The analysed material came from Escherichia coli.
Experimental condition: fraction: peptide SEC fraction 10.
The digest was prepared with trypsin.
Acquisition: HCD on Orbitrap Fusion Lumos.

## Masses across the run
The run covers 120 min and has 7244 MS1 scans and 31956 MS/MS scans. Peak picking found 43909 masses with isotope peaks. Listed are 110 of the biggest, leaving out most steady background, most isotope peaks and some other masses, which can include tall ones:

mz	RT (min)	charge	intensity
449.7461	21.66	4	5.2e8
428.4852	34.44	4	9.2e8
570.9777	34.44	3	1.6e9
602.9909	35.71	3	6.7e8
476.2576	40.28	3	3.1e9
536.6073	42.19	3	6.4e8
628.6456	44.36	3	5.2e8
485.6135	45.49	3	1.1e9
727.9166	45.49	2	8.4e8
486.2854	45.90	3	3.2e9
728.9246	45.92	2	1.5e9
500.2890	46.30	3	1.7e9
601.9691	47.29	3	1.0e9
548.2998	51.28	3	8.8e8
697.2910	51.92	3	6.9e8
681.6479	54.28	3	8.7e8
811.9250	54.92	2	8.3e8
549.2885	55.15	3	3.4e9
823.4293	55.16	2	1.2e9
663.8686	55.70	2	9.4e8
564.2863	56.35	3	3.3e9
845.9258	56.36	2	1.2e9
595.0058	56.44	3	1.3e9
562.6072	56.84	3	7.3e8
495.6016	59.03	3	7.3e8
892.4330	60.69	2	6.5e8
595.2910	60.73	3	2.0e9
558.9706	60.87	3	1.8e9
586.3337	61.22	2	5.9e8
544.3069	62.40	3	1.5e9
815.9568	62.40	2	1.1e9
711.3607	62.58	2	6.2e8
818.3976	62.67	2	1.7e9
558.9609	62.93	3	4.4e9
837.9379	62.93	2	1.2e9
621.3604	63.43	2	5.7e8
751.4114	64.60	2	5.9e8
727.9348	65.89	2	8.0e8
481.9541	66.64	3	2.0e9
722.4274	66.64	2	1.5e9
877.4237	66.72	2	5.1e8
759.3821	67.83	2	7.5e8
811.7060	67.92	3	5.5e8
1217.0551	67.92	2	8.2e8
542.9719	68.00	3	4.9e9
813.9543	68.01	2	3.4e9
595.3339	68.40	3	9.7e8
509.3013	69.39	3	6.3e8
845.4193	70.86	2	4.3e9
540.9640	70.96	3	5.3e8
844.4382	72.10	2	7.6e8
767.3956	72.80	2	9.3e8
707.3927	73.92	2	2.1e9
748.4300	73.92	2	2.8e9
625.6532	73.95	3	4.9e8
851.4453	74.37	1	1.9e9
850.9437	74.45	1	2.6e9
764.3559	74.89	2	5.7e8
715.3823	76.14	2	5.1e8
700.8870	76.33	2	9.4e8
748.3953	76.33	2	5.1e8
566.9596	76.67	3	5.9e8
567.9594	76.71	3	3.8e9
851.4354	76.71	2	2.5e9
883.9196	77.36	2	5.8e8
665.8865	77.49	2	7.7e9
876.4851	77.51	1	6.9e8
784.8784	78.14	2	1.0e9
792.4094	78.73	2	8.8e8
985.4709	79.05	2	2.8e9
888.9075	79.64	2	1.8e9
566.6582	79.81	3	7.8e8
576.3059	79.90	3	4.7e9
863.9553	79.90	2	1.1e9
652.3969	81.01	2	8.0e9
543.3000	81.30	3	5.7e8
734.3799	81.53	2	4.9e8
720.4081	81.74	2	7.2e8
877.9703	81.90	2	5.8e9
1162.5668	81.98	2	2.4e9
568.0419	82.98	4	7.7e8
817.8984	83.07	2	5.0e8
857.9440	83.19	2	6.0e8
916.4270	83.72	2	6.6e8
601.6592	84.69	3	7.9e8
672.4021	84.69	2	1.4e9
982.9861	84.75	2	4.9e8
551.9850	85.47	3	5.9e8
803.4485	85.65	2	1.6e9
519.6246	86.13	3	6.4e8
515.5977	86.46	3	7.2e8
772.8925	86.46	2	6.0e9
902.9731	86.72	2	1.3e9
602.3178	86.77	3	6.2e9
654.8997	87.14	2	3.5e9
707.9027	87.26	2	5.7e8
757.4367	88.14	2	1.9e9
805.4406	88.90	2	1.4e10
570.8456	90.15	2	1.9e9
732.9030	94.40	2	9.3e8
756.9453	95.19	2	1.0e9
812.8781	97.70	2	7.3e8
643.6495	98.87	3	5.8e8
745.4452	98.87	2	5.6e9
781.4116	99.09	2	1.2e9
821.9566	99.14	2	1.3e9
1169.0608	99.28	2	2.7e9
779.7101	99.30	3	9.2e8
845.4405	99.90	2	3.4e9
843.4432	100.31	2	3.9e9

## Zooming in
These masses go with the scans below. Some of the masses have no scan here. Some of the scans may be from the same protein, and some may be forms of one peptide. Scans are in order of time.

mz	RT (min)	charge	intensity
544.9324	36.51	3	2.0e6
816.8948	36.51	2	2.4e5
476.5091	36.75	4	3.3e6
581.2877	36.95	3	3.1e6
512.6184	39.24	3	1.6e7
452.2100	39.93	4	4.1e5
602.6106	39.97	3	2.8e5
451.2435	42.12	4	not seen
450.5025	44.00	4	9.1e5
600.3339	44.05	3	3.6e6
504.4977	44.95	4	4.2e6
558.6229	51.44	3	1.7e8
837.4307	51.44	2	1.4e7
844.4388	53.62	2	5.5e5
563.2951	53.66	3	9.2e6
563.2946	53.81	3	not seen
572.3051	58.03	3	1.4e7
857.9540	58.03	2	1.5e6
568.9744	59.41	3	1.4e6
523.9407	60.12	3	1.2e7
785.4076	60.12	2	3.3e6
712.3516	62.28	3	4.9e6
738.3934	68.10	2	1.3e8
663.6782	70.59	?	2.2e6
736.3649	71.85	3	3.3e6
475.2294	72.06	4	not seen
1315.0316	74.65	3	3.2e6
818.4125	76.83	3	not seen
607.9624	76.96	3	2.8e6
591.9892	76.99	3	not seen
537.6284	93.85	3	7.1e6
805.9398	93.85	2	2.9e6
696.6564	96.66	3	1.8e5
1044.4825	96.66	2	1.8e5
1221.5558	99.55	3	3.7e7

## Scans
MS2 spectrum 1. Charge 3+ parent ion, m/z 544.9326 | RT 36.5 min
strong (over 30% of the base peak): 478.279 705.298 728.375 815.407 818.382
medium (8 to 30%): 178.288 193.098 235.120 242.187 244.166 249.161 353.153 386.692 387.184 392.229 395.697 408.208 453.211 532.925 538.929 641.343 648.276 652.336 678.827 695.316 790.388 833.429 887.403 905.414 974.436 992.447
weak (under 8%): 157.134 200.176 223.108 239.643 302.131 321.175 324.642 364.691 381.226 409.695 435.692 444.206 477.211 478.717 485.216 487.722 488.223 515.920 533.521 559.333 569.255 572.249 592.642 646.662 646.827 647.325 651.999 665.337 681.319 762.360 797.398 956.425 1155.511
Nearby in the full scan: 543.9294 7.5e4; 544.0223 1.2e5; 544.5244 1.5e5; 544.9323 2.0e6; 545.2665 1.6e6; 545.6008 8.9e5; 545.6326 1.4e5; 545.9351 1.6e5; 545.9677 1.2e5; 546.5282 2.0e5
Rank 1: (pyro)-QEVHGNGLSSYPHPK, probability 99%
Source protein: Pyruvate dehydrogenase E1 component (aceE, P0AFG9)
Ion assignments: 235.120 (int. PH), 239.643 (y4++), 244.166 (y2+), 321.175 (y5++), 324.642 (b6++), 353.153 (b7++), 364.691 (y6++), 381.226 (y3+), 408.208 (y7++), 409.695 (b8++), 444.206 (b9-H2O++), 453.211 (b9++), 477.211 (b4+), 478.279 (y4+), 485.216 (int. SYPH), 487.722 (b10-H2O++), 488.223 (b10-H2O++ isotope), 538.929 (parent-H2O+++), 569.255 (b11-H2O++), 641.343 (y5+), 647.325 (y12++), 648.276 (b6+), 695.316 (b13++), 705.298 (b7+), 728.375 (y6+), 790.388 (a8+), 797.398 (y7-H2O+), 815.407 (y7+), 818.382 (b8+), 887.403 (b9-H2O+), 905.414 (b9+), 974.436 (b10-H2O+), 992.447 (b10+), 1155.511 (b11+)

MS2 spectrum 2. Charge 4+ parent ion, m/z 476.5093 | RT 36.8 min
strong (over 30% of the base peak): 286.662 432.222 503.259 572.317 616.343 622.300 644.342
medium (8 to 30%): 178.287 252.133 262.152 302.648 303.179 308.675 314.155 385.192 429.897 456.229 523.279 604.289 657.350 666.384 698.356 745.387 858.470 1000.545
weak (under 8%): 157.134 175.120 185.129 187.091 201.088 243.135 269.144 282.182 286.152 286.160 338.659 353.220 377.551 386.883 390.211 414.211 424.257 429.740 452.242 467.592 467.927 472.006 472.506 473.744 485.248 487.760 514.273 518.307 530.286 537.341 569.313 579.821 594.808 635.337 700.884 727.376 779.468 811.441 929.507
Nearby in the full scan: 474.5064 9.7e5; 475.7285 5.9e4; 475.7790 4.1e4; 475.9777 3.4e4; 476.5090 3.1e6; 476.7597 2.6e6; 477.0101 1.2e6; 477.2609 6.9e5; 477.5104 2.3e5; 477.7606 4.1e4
Rank 1: unidentified

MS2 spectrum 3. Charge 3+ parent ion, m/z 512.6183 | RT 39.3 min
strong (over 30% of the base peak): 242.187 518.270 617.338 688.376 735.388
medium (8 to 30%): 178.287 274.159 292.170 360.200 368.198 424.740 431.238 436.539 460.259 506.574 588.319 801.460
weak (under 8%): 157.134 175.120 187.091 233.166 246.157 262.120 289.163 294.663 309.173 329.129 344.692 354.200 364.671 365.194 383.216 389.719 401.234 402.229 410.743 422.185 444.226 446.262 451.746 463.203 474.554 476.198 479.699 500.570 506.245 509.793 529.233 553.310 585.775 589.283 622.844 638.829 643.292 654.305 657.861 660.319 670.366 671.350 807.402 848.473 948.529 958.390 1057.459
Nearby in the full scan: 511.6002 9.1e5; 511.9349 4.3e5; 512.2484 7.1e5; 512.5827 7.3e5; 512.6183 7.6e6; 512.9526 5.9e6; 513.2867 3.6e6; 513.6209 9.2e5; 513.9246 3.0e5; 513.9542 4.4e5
Rank 1: none found

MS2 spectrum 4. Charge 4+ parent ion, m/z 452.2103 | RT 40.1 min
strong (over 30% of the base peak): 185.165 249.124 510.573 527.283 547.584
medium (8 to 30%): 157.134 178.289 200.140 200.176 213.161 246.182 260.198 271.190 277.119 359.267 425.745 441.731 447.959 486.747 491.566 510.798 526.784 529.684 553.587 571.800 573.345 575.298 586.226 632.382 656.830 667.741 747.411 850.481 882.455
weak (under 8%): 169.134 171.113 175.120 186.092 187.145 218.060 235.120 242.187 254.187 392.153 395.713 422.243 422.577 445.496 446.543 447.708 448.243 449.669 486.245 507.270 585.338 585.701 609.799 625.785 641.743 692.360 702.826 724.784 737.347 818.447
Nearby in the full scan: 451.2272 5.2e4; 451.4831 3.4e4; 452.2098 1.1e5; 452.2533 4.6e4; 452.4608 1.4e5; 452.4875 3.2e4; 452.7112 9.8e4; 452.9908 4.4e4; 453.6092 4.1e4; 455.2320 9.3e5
Rank 1: FEGC(cam)YHGHADC(cam)LLVK, probability 99%
Source protein: Glutamate-1-semialdehyde 2,1-aminomutase (hemL, P23893)
Ion assignments: 246.182 (y2+), 249.124 (a2+), 277.119 (b2+), 359.267 (y3+), 392.153 (b10+++), 445.496 (b11+++), 447.708 (parent-H2O++++), 447.959 (parent-H2O++++ isotope), 491.566 (y12+++), 510.573 (y13+++), 553.587 (y14+++), 575.298 (y10++), 632.382 (y5+), 656.830 (y11++), 667.741 (b11++), 747.411 (y6+), 818.447 (y7+)

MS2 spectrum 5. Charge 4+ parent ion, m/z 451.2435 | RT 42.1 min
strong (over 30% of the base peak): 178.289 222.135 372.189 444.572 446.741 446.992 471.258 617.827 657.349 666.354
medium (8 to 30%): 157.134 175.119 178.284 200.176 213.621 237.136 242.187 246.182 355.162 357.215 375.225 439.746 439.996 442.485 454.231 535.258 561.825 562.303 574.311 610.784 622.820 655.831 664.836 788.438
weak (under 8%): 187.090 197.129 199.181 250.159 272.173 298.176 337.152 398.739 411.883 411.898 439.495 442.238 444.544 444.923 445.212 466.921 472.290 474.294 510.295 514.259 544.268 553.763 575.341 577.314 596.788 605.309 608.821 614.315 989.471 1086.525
Rank 1: KQDVPSFRPGDTVEVK, probability 99%
Source protein: Large ribosomal subunit protein bL19 (rplS, P0A7K8)
Ion assignments: 197.129 (int. VP), 246.182 (y2+), 355.162 (b3-NH3+), 357.215 (y3-H2O+), 372.189 (b3+), 375.225 (y3+), 444.572 (y12+++), 446.741 (parent-H2O++++), 446.992 (parent-NH3++++), 454.231 (b4-NH3+), 471.258 (b4+), 474.294 (y4+), 574.311 (y10++), 575.341 (y5+), 605.309 (b11-H2O++), 608.821 (y11-H2O++), 614.315 (b11++), 617.827 (y11++), 655.831 (b12-H2O++), 657.349 (y12-H2O++), 664.836 (b12++), 666.354 (y12++)

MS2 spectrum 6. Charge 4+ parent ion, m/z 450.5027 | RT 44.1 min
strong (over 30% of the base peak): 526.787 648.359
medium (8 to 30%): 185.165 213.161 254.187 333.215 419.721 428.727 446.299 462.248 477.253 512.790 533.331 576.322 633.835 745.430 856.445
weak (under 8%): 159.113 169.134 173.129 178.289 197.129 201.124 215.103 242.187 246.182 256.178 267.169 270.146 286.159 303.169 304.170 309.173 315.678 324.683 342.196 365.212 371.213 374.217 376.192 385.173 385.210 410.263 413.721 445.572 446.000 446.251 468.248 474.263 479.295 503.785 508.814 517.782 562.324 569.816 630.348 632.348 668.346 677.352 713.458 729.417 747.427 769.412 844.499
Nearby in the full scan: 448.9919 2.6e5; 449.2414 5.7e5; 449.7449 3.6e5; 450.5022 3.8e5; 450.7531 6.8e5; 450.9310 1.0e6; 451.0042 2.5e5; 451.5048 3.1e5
Rank 1: RVFQTHSPVVDSISVK, probability 99%
Source protein: Large ribosomal subunit protein bL19 (rplS, P0A7K8)
Ion assignments: 169.134 (int. PV-CO), 173.129 (int. SI-CO), 197.129 (int. PV), 201.124 (int. SI), 215.103 (int. VD), 246.182 (y2+), 256.178 (b2+), 267.169 (y5++), 315.678 (y6-H2O++), 324.683 (y6++), 333.215 (y3+), 365.212 (y7-H2O++), 374.217 (y7++), 385.210 (b6++), 419.721 (b7-H2O++), 428.727 (b7++), 446.000 (parent-H2O++++), 446.251 (parent-H2O++++ isotope), 446.299 (y4+), 468.248 (b8-H2O++), 477.253 (b8++), 517.782 (b9-H2O++), 526.787 (b9++), 533.331 (y5+), 576.322 (b10++), 630.348 (y6-H2O+), 632.348 (b5+), 633.835 (b11++), 648.359 (y6+), 668.346 (b12-H2O++), 677.352 (b12++), 729.417 (y7-H2O+), 747.427 (y7+), 769.412 (b6+), 856.445 (b7+)

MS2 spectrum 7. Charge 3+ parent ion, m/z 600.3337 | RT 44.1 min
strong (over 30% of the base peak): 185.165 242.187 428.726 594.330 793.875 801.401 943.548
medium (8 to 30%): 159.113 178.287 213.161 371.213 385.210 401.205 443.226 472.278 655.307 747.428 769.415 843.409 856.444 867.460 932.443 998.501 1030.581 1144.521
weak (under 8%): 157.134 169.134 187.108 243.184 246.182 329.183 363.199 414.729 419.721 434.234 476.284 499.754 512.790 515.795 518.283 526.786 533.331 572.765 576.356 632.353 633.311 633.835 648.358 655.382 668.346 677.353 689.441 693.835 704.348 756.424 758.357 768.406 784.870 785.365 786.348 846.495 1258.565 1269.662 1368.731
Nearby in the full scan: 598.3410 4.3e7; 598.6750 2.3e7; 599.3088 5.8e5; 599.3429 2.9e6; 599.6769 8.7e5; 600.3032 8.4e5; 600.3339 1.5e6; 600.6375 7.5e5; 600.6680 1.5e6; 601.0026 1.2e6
The same neutral mass as scan 6, at another charge and at about the same time. Shared peaks include scan 6's b7++, b9++, b11++, b12++, y2+, y5+, y6+ and y7+.
Rank 1: RVFQTHSPVVDSISVK, probability 99%
Source protein: Large ribosomal subunit protein bL19 (rplS, P0A7K8)
Ion assignments: 246.182 (y2+), 385.210 (b6++), 401.205 (int. VVDS), 419.721 (b7-H2O++), 428.726 (b7++), 472.278 (y9++), 515.795 (y10++), 526.786 (b9++), 533.331 (y5+), 594.330 (parent-H2O+++), 632.353 (b5+), 633.835 (b11++), 648.358 (y6+), 668.346 (b12-H2O++), 677.353 (b12++), 747.428 (y7+), 768.406 (b14-H2O++), 769.415 (b6+), 846.495 (y8+), 856.444 (b7+), 943.548 (y9+), 1030.581 (y10+)

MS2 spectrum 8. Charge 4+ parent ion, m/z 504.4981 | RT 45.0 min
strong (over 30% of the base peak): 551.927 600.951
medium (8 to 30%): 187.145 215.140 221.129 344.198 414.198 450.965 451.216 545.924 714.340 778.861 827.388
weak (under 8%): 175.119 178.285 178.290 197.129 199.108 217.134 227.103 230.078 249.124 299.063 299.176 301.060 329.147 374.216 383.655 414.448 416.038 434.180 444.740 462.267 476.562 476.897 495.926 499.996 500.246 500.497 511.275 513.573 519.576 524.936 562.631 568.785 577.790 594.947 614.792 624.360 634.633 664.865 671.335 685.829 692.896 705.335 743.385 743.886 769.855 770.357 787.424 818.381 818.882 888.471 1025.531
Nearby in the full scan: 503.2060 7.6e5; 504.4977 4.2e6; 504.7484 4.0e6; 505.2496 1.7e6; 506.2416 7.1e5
Rank 1: ITFPEGSEEHTYLHAQR, probability 99%
Source protein: Pyruvate dehydrogenase E1 component (aceE, P0AFG9)
Ion assignments: 175.119 (y1+), 187.145 (a2+), 197.129 (b2-H2O+), 199.108 (int. PE-CO), 215.140 (b2+), 221.129 (int. TF-CO), 227.103 (int. PE), 249.124 (int. TF), 344.198 (b3-H2O+), 374.216 (y3+), 414.198 (y14++++), 414.448 (y14++++ isotope), 444.740 (y7++), 450.965 (y15++++), 451.216 (y15++++ isotope), 476.562 (y12+++), 476.897 (y12+++ isotope), 499.996 (parent-H2O++++), 500.246 (parent-NH3++++), 500.497 (parent-NH3++++ isotope), 511.275 (y4+), 519.576 (y13+++), 551.927 (y14+++), 568.785 (y9-H2O++), 577.790 (y9++), 600.951 (y15+++), 624.360 (y5+), 634.633 (y16+++), 685.829 (y11++), 705.335 (y12-H2O++), 714.340 (y12++), 769.855 (y13-H2O++), 770.357 (y13-H2O++ isotope), 778.861 (y13++), 787.424 (y6+), 818.381 (y14-H2O++), 818.882 (y14-NH3++), 827.388 (y14++), 888.471 (y7+), 1025.531 (y8+)

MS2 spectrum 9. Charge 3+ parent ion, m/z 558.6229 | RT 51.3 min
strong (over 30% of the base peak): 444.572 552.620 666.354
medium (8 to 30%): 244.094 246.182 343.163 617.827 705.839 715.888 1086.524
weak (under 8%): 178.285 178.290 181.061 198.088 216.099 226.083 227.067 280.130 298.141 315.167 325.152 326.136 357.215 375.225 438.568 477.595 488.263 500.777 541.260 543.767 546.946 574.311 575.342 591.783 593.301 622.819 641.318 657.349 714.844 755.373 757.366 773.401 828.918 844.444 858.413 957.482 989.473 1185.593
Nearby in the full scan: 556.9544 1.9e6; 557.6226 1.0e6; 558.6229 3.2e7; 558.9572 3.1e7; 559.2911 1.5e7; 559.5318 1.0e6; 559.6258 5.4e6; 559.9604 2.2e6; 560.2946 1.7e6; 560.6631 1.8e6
Relative to scan 5, the neutral mass is about 128.10 Da lighter. Recurring here: that scan's y2+, y3+, y5+, y10++, y11++, y12++ and y12+++. Moved by the same mass: that scan's b3+ to 244.094 (b2+ here), b4+ to 343.163 (b3+ here).
Rank 1: QDVPSFRPGDTVEVK, probability 99%
Source protein: Large ribosomal subunit protein bL19 (rplS, P0A7K8)
Ion assignments: 216.099 (a2+), 226.083 (b2-H2O+), 227.067 (b2-NH3+), 244.094 (b2+), 246.182 (y2+), 315.167 (a3+), 325.152 (b3-H2O+), 326.136 (b3-NH3+), 343.163 (b3+), 357.215 (y3-H2O+), 375.225 (y3+), 444.572 (y12+++), 477.595 (y13+++), 488.263 (int. PSFR), 500.777 (y9++), 541.260 (b10-H2O++), 552.620 (parent-H2O+++), 574.311 (y10++), 575.342 (y5+), 591.783 (b11-H2O++), 617.827 (y11++), 641.318 (b12-H2O++), 657.349 (y12-H2O++), 666.354 (y12++), 705.839 (b13-H2O++), 714.844 (b13++), 715.888 (y13++), 755.373 (b14-H2O++), 773.401 (y14++), 844.444 (y8+)

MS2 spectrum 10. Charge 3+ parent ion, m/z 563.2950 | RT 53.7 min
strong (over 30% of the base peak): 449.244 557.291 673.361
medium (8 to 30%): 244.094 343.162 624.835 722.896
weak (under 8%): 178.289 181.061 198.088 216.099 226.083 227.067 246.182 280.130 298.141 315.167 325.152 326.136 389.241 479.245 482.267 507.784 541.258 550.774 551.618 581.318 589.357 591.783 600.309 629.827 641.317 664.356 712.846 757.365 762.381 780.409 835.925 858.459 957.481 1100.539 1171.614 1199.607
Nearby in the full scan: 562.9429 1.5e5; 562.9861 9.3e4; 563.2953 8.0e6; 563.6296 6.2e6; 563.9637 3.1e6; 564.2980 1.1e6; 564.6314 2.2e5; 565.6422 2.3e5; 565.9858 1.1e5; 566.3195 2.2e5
Relative to scan 9, the neutral mass is about 14.02 Da heavier. Shared peaks include that scan's b2+, b3+ and y2+. Moved by the same mass, divided by the ion's charge: that scan's y3+ to 389.241, y5+ to 589.357, y8+ to 858.459, y9++ to 507.784, y10++ to 581.318.
Rank 1: QDVPSFRPGDTVE(me)VK, probability 90%
Source protein: Large ribosomal subunit protein bL19 (rplS, P0A7K8)
Ion assignments: 216.099 (a2+), 226.083 (b2-H2O+), 227.067 (b2-NH3+), 244.094 (b2+), 246.182 (y2+), 315.167 (a3+), 325.152 (b3-H2O+), 326.136 (b3-NH3+), 343.162 (b3+), 389.241 (y3+), 449.244 (y12+++), 482.267 (y13+++), 507.784 (y9++), 541.258 (b10-H2O++), 557.291 (parent-H2O+++), 581.318 (y10++), 589.357 (y5+), 591.783 (b11-H2O++), 624.835 (y11++), 641.317 (b12-H2O++), 664.356 (y12-H2O++), 673.361 (y12++), 712.846 (b13-H2O++), 722.896 (y13++), 762.381 (b14-H2O++), 780.409 (y14++), 858.459 (y8+)

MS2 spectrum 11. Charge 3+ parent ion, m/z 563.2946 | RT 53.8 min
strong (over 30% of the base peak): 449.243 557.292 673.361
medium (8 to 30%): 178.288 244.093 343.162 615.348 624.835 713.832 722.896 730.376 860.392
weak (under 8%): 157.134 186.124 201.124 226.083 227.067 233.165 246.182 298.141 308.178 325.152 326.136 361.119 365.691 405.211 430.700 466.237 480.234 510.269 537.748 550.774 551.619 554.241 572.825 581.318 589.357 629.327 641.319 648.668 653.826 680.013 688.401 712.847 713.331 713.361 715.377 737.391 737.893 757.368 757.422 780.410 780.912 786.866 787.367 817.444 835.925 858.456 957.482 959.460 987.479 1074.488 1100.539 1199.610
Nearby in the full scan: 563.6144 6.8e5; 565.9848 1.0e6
Same precursor as scan 10 and at about the same time. Shared peaks include that scan's y5+, y8+, y10++, y11++, y12++, y12+++, y13++ and y14++.
Rank 1: QDVPSFRPGDTVE(me)VK, probability 85%; or anything else, probability 15%
Source protein: Large ribosomal subunit protein bL19 (rplS, P0A7K8)
Ion assignments: 201.124 (int. TV), 226.083 (b2-H2O+), 227.067 (b2-NH3+), 244.093 (b2+), 246.182 (y2+), 325.152 (b3-H2O+), 326.136 (b3-NH3+), 343.162 (b3+), 449.243 (y12+++), 557.292 (parent-H2O+++), 581.318 (y10++), 589.357 (y5+), 624.835 (y11++), 641.319 (b12-H2O++), 673.361 (y12++), 712.847 (b13-H2O++), 713.331 (b13-NH3++), 713.832 (b13-NH3++ isotope), 722.896 (y13++), 780.410 (y14++), 780.912 (y14++ isotope), 858.456 (y8+)

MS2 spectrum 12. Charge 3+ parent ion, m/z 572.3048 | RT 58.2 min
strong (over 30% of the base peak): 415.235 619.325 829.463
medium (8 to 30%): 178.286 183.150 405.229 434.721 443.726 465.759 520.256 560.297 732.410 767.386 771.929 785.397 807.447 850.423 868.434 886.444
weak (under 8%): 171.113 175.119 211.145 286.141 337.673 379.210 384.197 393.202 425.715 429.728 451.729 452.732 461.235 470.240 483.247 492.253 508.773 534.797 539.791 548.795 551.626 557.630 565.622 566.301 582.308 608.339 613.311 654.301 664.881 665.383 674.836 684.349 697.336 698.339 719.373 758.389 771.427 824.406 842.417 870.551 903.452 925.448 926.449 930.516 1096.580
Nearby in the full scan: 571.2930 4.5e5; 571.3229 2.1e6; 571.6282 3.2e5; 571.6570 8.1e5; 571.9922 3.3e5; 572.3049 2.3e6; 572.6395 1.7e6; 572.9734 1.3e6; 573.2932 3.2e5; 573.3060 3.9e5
Rank 1: LQHYAATTPIVDMVR, probability 99%
Source protein: Sulfite reductase [NADPH] flavoprotein alpha-component (cysJ, P38038)
Ion assignments: 175.119 (y1+), 183.150 (int. PI-CO), 211.145 (int. PI), 379.210 (b3+), 384.197 (b7-H2O++), 393.202 (b7++), 405.229 (y3+), 415.235 (y7++), 434.721 (b8-H2O++), 443.726 (b8++), 465.759 (y8++), 483.247 (b9-H2O++), 492.253 (b9++), 520.256 (y4+), 539.791 (b10-H2O++), 548.795 (b10++), 566.301 (parent-H2O+++), 613.311 (b5+), 619.325 (y5+), 684.349 (b6+), 732.410 (y6+), 767.386 (b7-H2O+), 785.397 (b7+), 829.463 (y7+), 868.434 (b8-H2O+), 886.444 (b8+), 930.516 (y8+), 1096.580 (b10+)

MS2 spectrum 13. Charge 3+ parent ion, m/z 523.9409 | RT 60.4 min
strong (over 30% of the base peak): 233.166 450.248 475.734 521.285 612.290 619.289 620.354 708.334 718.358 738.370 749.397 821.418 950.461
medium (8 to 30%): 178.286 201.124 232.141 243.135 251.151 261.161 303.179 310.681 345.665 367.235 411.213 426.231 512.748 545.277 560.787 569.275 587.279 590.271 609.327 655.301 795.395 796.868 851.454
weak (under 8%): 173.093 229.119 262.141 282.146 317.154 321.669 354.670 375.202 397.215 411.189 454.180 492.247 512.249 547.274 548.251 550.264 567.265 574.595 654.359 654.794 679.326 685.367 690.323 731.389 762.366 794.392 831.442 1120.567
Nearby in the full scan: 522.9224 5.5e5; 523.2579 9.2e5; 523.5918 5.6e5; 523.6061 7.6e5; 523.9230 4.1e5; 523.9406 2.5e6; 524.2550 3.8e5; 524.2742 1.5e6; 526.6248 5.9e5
Rank 1: HLPSDTGIEVAFAGR, probability 99%
Source protein: Probable GTP-binding protein EngB (engB, Q8X8H0)
Ion assignments: 201.124 (int. EV-CO), 229.119 (int. EV), 232.141 (y2+), 243.135 (int. IE), 251.151 (b2+), 303.179 (y3+), 310.681 (y6++), 317.154 (b6-H2O++), 345.665 (b7-H2O++), 354.670 (b7++), 375.202 (y7++), 411.213 (b8++), 450.248 (y4+), 475.734 (b9++), 521.285 (y5+), 550.264 (b5+), 560.787 (b11++), 620.354 (y6+), 690.323 (b7-H2O+), 708.334 (b7+), 731.389 (y7-H2O+), 749.397 (y7+), 821.418 (b8+), 950.461 (b9+), 1120.567 (b11+)
Apparently also in the isolation window: KDAMVPMGGLLC(cam)M(ox)K [z=3] - 454.180 (y3+), 545.277 (b5+), 567.265 (y4+), 794.392 (y7+)

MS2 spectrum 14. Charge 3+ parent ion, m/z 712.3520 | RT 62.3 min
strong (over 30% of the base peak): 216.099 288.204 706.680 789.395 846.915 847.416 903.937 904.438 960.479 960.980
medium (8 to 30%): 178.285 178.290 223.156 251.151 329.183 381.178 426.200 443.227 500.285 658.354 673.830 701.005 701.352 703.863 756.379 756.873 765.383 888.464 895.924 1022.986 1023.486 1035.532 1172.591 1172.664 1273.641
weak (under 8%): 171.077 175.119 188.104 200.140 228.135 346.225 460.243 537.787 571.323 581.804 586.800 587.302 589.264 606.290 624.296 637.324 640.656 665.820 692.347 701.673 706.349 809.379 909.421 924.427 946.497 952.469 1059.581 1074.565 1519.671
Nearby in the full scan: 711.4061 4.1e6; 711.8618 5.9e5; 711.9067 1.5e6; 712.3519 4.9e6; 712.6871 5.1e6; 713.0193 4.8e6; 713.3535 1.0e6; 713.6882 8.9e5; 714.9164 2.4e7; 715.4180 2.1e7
Rank 1: TNLNYQQTHFVMSAPDIR, probability 99%
Source protein: Probable GTP-binding protein EngB (engB, Q8X8H0)
Ion assignments: 175.119 (y1+), 188.104 (a2+), 200.140 (int. NL-CO), 216.099 (b2+), 228.135 (int. NL), 288.204 (y2+), 329.183 (b3+), 426.200 (b4-NH3+), 443.227 (b4+), 500.285 (y4+), 571.323 (y5+), 586.800 (y10++), 587.302 (y10++ isotope), 589.264 (b5-NH3+), 606.290 (b5+), 624.296 (b10++), 637.324 (y11++), 640.656 (y16+++), 658.354 (y6+), 673.830 (b11++), 692.347 (y12-H2O++), 701.352 (y12++), 706.349 (parent-H2O+++), 706.680 (parent-NH3+++), 756.379 (y13-H2O++), 756.873 (y13-NH3++), 765.383 (y13++), 789.395 (y7+), 809.379 (b14-H2O++), 846.915 (y14++), 847.416 (y14++ isotope), 888.464 (y8+), 903.937 (y15++), 904.438 (y15++ isotope), 924.427 (b16++), 960.479 (y16++), 960.980 (y16++ isotope), 1035.532 (y9+), 1172.591 (y10+), 1273.641 (y11+)

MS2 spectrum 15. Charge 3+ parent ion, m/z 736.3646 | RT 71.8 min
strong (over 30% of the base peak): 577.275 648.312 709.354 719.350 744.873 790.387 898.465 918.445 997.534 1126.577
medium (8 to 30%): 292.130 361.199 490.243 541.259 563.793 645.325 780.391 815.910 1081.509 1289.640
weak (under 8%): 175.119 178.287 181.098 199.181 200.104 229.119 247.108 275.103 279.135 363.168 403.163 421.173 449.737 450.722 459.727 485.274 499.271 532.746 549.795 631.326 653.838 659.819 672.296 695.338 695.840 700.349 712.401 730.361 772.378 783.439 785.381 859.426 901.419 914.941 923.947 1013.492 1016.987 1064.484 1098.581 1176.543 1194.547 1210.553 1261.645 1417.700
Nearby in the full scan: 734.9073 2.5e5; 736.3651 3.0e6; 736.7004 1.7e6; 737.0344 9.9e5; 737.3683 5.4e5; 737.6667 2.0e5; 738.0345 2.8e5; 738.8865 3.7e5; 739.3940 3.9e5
Rank 1: LLDRVDADVEYQAAASEWR, probability 99%
Source protein: Sulfite reductase [NADPH] flavoprotein alpha-component (cysJ, P38038)
Ion assignments: 175.119 (y1+), 199.181 (a2+), 200.104 (int. QA), 229.119 (int. LD), 292.130 (int. YQ), 361.199 (y2+), 363.168 (int. YQA), 403.163 (int. SEW), 421.173 (int. EYQ), 449.737 (b8++), 450.722 (y8-H2O++), 459.727 (y8++), 490.243 (y3+), 499.271 (b9++), 532.746 (y9-NH3++), 541.259 (y9++), 563.793 (b10++), 577.275 (y4+), 645.325 (b11++), 648.312 (y5+), 700.349 (b12-H2O++), 709.354 (b12++), 712.401 (b6+), 719.350 (y6+), 730.361 (parent-H2O+++), 744.873 (b13++), 772.378 (y7-H2O+), 780.391 (b14++), 783.439 (b7+), 790.387 (y7+), 815.910 (b15++), 859.426 (b16++), 898.465 (b8+), 901.419 (y8-NH3+), 914.941 (b17-H2O++), 918.445 (y8+), 923.947 (b17++), 997.534 (b9+), 1016.987 (b18++), 1064.484 (y9-NH3+), 1081.509 (y9+), 1098.581 (a10+), 1126.577 (b10+), 1210.553 (y10+), 1261.645 (a11+), 1289.640 (b11+), 1417.700 (b12+)

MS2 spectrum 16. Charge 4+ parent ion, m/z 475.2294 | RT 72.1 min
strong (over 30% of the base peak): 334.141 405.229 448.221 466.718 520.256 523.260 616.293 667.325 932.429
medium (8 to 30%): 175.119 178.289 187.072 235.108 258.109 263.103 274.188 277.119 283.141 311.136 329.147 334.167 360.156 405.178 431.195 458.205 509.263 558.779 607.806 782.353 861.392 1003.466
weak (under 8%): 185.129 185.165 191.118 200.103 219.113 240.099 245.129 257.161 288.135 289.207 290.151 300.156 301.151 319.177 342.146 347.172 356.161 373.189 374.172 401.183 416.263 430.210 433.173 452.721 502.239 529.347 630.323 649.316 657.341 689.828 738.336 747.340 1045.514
Rank 1: FKDHDFAAIADFDMVR, probability 99%
Source protein: Purine nucleoside phosphorylase DeoD-type (deoD, P0ABP9)
Ion assignments: 175.119 (y1+), 185.129 (int. AI), 187.072 (int. AD), 191.118 (int. FA-CO), 219.113 (int. FA), 235.108 (int. DF-CO), 257.161 (y2-NH3+), 263.103 (int. DF), 274.188 (y2+), 290.151 (int. FAA), 300.156 (int. IAD), 334.141 (int. DFA), 334.167 (y5++), 373.189 (b3-H2O+), 374.172 (b3-NH3+), 405.178 (int. DFAA), 405.229 (y3+), 431.195 (b7++), 458.205 (b8-NH3++), 466.718 (b8++), 520.256 (y4+), 523.260 (b9++), 558.779 (b10++), 616.293 (b11++), 649.316 (y5-H2O+), 667.325 (y5+), 689.828 (b12++), 738.336 (b13-H2O++), 747.340 (b13++), 782.353 (y6+), 861.392 (b7+), 932.429 (b8+), 1045.514 (b9+)

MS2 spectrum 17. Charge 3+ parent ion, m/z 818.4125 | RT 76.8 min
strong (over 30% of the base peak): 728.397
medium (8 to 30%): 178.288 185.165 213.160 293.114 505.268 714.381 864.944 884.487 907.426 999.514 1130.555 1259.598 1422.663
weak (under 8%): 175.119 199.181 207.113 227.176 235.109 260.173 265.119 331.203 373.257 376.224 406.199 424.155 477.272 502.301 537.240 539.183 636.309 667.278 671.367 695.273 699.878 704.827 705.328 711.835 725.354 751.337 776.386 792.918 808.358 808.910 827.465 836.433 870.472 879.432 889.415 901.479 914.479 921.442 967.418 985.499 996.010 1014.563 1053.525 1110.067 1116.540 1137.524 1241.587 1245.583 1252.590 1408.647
Rank 1: AYIDYVGSWGPMVLGHNHPAIR, probability 90%
Source protein: Glutamate-1-semialdehyde 2,1-aminomutase (hemL, P23893)
Ion assignments: 175.119 (y1+), 207.113 (a2+), 235.109 (b2+), 671.367 (y12++), 699.878 (y13++), 725.354 (b6+), 792.918 (y14++), 836.433 (y15++), 864.944 (y16++), 901.479 (y8+), 914.479 (y17++), 996.010 (y18++), 1014.563 (y9+), 1053.525 (y19++), 1110.067 (y20++)

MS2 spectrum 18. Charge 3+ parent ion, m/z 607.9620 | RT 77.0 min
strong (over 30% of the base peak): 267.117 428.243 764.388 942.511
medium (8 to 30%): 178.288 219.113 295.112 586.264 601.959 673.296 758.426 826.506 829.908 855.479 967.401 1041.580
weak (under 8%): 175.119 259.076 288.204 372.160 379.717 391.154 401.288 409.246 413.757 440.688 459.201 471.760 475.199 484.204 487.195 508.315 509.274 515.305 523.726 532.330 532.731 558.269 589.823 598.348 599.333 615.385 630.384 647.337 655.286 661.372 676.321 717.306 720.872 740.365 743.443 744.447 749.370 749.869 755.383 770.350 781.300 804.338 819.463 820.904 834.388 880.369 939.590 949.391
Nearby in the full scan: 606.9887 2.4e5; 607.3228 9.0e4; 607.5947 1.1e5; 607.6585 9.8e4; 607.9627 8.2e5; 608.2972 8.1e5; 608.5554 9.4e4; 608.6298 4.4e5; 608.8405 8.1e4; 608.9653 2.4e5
Rank 1: YMSFDHVSPPEMLLR, probability 99%
Source protein: Uncharacterized HTH-type transcriptional regulator YdfH (ydfH, P0ACM3)
Ion assignments: 175.119 (y1+), 267.117 (a2+), 288.204 (y2+), 295.112 (b2+), 379.717 (y6++), 391.154 (b6++), 401.288 (y3+), 428.243 (y7++), 440.688 (b7++), 471.760 (y8++), 475.199 (b8-H2O++), 484.204 (b8++), 487.195 (int. SFDH), 515.305 (y4-NH3+), 523.726 (b9-H2O++), 532.330 (y4+), 532.731 (b9++), 589.823 (y10++), 601.959 (parent-H2O+++), 647.337 (y11++), 661.372 (y5+), 720.872 (y12++), 755.383 (y13-H2O++), 758.426 (y6+), 764.388 (y13++), 781.300 (b6+), 820.904 (y14-H2O++), 829.908 (y14++), 855.479 (y7+), 880.369 (b7+), 942.511 (y8+), 949.391 (b8-H2O+), 967.401 (b8+), 1041.580 (y9+)

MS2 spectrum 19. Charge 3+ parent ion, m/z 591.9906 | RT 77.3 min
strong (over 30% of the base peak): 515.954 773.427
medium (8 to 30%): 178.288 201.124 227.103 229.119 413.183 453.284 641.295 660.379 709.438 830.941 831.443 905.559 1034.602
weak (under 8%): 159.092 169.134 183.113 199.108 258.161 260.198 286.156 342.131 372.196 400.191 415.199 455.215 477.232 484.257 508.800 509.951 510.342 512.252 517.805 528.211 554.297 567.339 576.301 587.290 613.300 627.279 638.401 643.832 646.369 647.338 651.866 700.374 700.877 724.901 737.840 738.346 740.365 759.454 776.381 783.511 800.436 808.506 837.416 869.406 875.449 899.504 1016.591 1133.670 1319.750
Rank 1: IDPEWVEPVAQHLIK, probability 99%
Source protein: ATP-dependent RNA helicase HrpA (hrpA, P43329)
Ion assignments: 159.092 (imm. W), 199.108 (int. PE-CO), 201.124 (a2+), 227.103 (int. PE), 229.119 (b2+), 258.161 (int. WV-CO), 260.198 (y2+), 286.156 (int. WV), 342.131 (int. DPE), 413.183 (int. PEW), 415.199 (int. EWV), 453.284 (y8++), 455.215 (b4+), 508.800 (y9-H2O++), 510.342 (y4+), 512.252 (int. PEWV), 515.954 (y13+++), 517.805 (y9++), 528.211 (int. DPEW), 554.297 (y14+++), 567.339 (y10++), 613.300 (a5+), 638.401 (y5+), 641.295 (b5+), 646.369 (int. PVAQHL), 651.866 (y11-NH3++), 660.379 (y11++), 709.438 (y6+), 724.901 (y12++), 738.346 (int. PEWVEP), 740.365 (b6+), 773.427 (y13++), 808.506 (y7+), 830.941 (y14++), 831.443 (y14++ isotope), 869.406 (b7+), 905.559 (y8+), 1016.591 (y9-H2O+), 1034.602 (y9+), 1133.670 (y10+), 1319.750 (y11+)
Apparently also in the isolation window: MNKEILAVVEAVSNEK [z=3] - 477.232 (y4+), 576.301 (y5+), 647.338 (y6+), 776.381 (y7+), 800.436 (b7+), 875.449 (y8+), 899.504 (b8+)

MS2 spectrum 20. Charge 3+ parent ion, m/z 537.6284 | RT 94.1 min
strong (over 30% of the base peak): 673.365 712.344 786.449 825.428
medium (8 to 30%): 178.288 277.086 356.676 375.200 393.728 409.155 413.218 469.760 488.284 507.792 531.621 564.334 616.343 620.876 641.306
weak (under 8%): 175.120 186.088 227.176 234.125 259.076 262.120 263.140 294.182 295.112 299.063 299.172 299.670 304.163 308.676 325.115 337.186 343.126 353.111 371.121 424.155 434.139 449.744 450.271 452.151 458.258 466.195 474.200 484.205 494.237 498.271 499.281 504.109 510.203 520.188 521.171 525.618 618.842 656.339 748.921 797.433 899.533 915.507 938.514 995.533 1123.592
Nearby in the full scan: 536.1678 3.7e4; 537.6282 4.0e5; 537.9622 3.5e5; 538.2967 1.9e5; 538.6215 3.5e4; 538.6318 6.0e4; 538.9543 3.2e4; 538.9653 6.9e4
Rank 1: HQDLFAILGQLAER, probability 99%
Source protein: Metalloprotease TldD (tldD, P0AGG8)
Ion assignments: 175.120 (y1+), 186.088 (int. GQ), 227.176 (int. IL), 299.172 (int. LGQ), 299.670 (y5-H2O++), 304.163 (y2+), 308.676 (y5++), 337.186 (y6++), 356.676 (b6++), 375.200 (y3+), 393.728 (y7++), 413.218 (b7++), 450.271 (y8++), 469.760 (b8++), 488.284 (y4+), 494.237 (b4+), 498.271 (b9++), 531.621 (parent-H2O+++), 616.343 (y5+), 618.842 (b11++), 641.306 (b5+), 656.339 (y6-NH3+), 673.365 (y6+), 712.344 (b6+), 786.449 (y7+), 797.433 (a7+), 825.428 (b7+), 899.533 (y8+), 938.514 (b8+), 995.533 (b9+), 1123.592 (b10+)

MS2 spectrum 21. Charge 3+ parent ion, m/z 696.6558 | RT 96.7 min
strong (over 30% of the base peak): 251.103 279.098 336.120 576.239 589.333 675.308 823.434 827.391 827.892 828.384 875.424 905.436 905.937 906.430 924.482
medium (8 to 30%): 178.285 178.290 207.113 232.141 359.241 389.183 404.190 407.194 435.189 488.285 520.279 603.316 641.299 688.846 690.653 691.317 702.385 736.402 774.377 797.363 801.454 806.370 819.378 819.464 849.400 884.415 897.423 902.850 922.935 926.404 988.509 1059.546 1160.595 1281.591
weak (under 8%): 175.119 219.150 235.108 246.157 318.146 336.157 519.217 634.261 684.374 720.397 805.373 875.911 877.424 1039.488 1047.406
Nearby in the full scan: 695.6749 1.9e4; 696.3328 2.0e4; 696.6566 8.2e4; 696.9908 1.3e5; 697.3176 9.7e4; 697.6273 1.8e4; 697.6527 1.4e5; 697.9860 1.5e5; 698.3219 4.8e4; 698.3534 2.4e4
Rank 1: DYGVGSDVYSVTSFTELAR + a sodium ion in place of a proton (+21.982 Da) (site open), probability 90%
Source protein: Pyruvate dehydrogenase E1 component (aceE, P0AFG9)
Ion assignments: 175.119 (y1+), 246.157 (y2+), 251.103 (a2+), 279.098 (b2+), 318.146 (int. TSF-H2O), 336.120 (b3+), 336.157 (int. TSF), 359.241 (y3+), 407.194 (a4+), 435.189 (b4+), 488.285 (y4+), 589.333 (y5+), 690.653 (parent-H2O+++), 736.402 (y6+), 823.434 (y7+), 827.391 (y15++), 827.892 (y15++ isotope), 905.436 (y17++), 905.937 (y17++ isotope), 924.482 (y8+), 1047.406 (b10-H2O+)

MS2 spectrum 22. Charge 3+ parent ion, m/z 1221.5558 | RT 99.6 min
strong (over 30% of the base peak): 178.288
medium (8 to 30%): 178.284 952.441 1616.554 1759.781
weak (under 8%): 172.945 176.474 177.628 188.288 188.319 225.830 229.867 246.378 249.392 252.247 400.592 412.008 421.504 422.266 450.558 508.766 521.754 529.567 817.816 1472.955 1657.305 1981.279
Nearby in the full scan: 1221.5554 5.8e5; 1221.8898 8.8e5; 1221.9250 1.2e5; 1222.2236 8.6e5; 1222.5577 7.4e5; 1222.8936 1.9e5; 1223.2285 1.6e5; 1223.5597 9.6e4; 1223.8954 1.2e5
Rank 1: no reliable match

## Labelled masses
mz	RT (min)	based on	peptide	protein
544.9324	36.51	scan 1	(pyro)-QEVHGNGLSSYPHPK	aceE
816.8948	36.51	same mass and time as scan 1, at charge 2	(pyro)-QEVHGNGLSSYPHPK	aceE
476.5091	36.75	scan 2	unknown	-
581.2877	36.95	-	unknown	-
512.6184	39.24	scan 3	unknown	-
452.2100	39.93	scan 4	FEGC(cam)YHGHADC(cam)LLVK	hemL
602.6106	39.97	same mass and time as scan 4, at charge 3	FEGC(cam)YHGHADC(cam)LLVK	hemL
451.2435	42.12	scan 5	KQDVPSFRPGDTVEVK	rplS
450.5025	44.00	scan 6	RVFQTHSPVVDSISVK	rplS
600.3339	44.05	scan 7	RVFQTHSPVVDSISVK	rplS
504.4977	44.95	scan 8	ITFPEGSEEHTYLHAQR	aceE
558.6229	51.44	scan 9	QDVPSFRPGDTVEVK	rplS
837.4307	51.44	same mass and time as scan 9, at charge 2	QDVPSFRPGDTVEVK	rplS
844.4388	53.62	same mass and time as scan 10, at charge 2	QDVPSFRPGDTVE(me)VK	rplS
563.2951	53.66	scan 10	QDVPSFRPGDTVE(me)VK	rplS
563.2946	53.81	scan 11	QDVPSFRPGDTVE(me)VK	rplS
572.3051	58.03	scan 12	LQHYAATTPIVDMVR	cysJ
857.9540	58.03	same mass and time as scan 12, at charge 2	LQHYAATTPIVDMVR	cysJ
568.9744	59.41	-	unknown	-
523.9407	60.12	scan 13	HLPSDTGIEVAFAGR	engB
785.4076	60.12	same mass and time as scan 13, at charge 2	HLPSDTGIEVAFAGR	engB
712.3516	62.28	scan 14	TNLNYQQTHFVMSAPDIR	engB
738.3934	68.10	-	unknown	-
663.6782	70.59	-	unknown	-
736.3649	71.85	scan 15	LLDRVDADVEYQAAASEWR	cysJ
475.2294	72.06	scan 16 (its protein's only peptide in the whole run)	FKDHDFAAIADFDMVR	deoD (rests on one peptide)
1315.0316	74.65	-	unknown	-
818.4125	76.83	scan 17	AYIDYVGSWGPMVLGHNHPAIR	hemL
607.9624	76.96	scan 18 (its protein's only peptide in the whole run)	YMSFDHVSPPEMLLR	ydfH (rests on one peptide)
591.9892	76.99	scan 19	IDPEWVEPVAQHLIK	hrpA
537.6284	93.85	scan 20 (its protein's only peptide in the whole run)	HQDLFAILGQLAER	tldD (rests on one peptide)
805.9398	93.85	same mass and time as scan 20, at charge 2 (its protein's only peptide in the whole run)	HQDLFAILGQLAER	tldD (rests on one peptide)
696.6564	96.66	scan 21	DYGVGSDVYSVTSFTELAR + a sodium ion in place of a proton (+21.982 Da) (site open)	aceE
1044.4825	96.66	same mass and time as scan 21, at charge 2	DYGVGSDVYSVTSFTELAR with a sodium ion in place of a proton (+21.982 Da) (unlocalised)	aceE
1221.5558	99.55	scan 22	unknown	-

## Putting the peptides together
- Scans 1, 8 and 21: 3 peptides of Pyruvate dehydrogenase E1 component (aceE, P0AFG9). These scans cover residues 168-182, 440-456 and 749-767 of its 887 residues.
- Scans 4 and 17: 2 peptides of Glutamate-1-semialdehyde 2,1-aminomutase (hemL, P23893). These scans cover residues 51-72 and 138-152 of its 426 residues.
- Scans 5, 6, 7, 9, 10 and 11: 3 peptides of Large ribosomal subunit protein bL19 (rplS, P0A7K8). These scans cover residues 14-29 and 72-87 of its 115 residues.
- Scans 12 and 15: 2 peptides of Sulfite reductase [NADPH] flavoprotein alpha-component (cysJ, P38038). These scans cover residues 180-198 and 351-365 of its 599 residues.
- Scans 13 and 14: 2 peptides of Probable GTP-binding protein EngB (engB, Q8X8H0). These scans cover residues 2-34 of its 210 residues.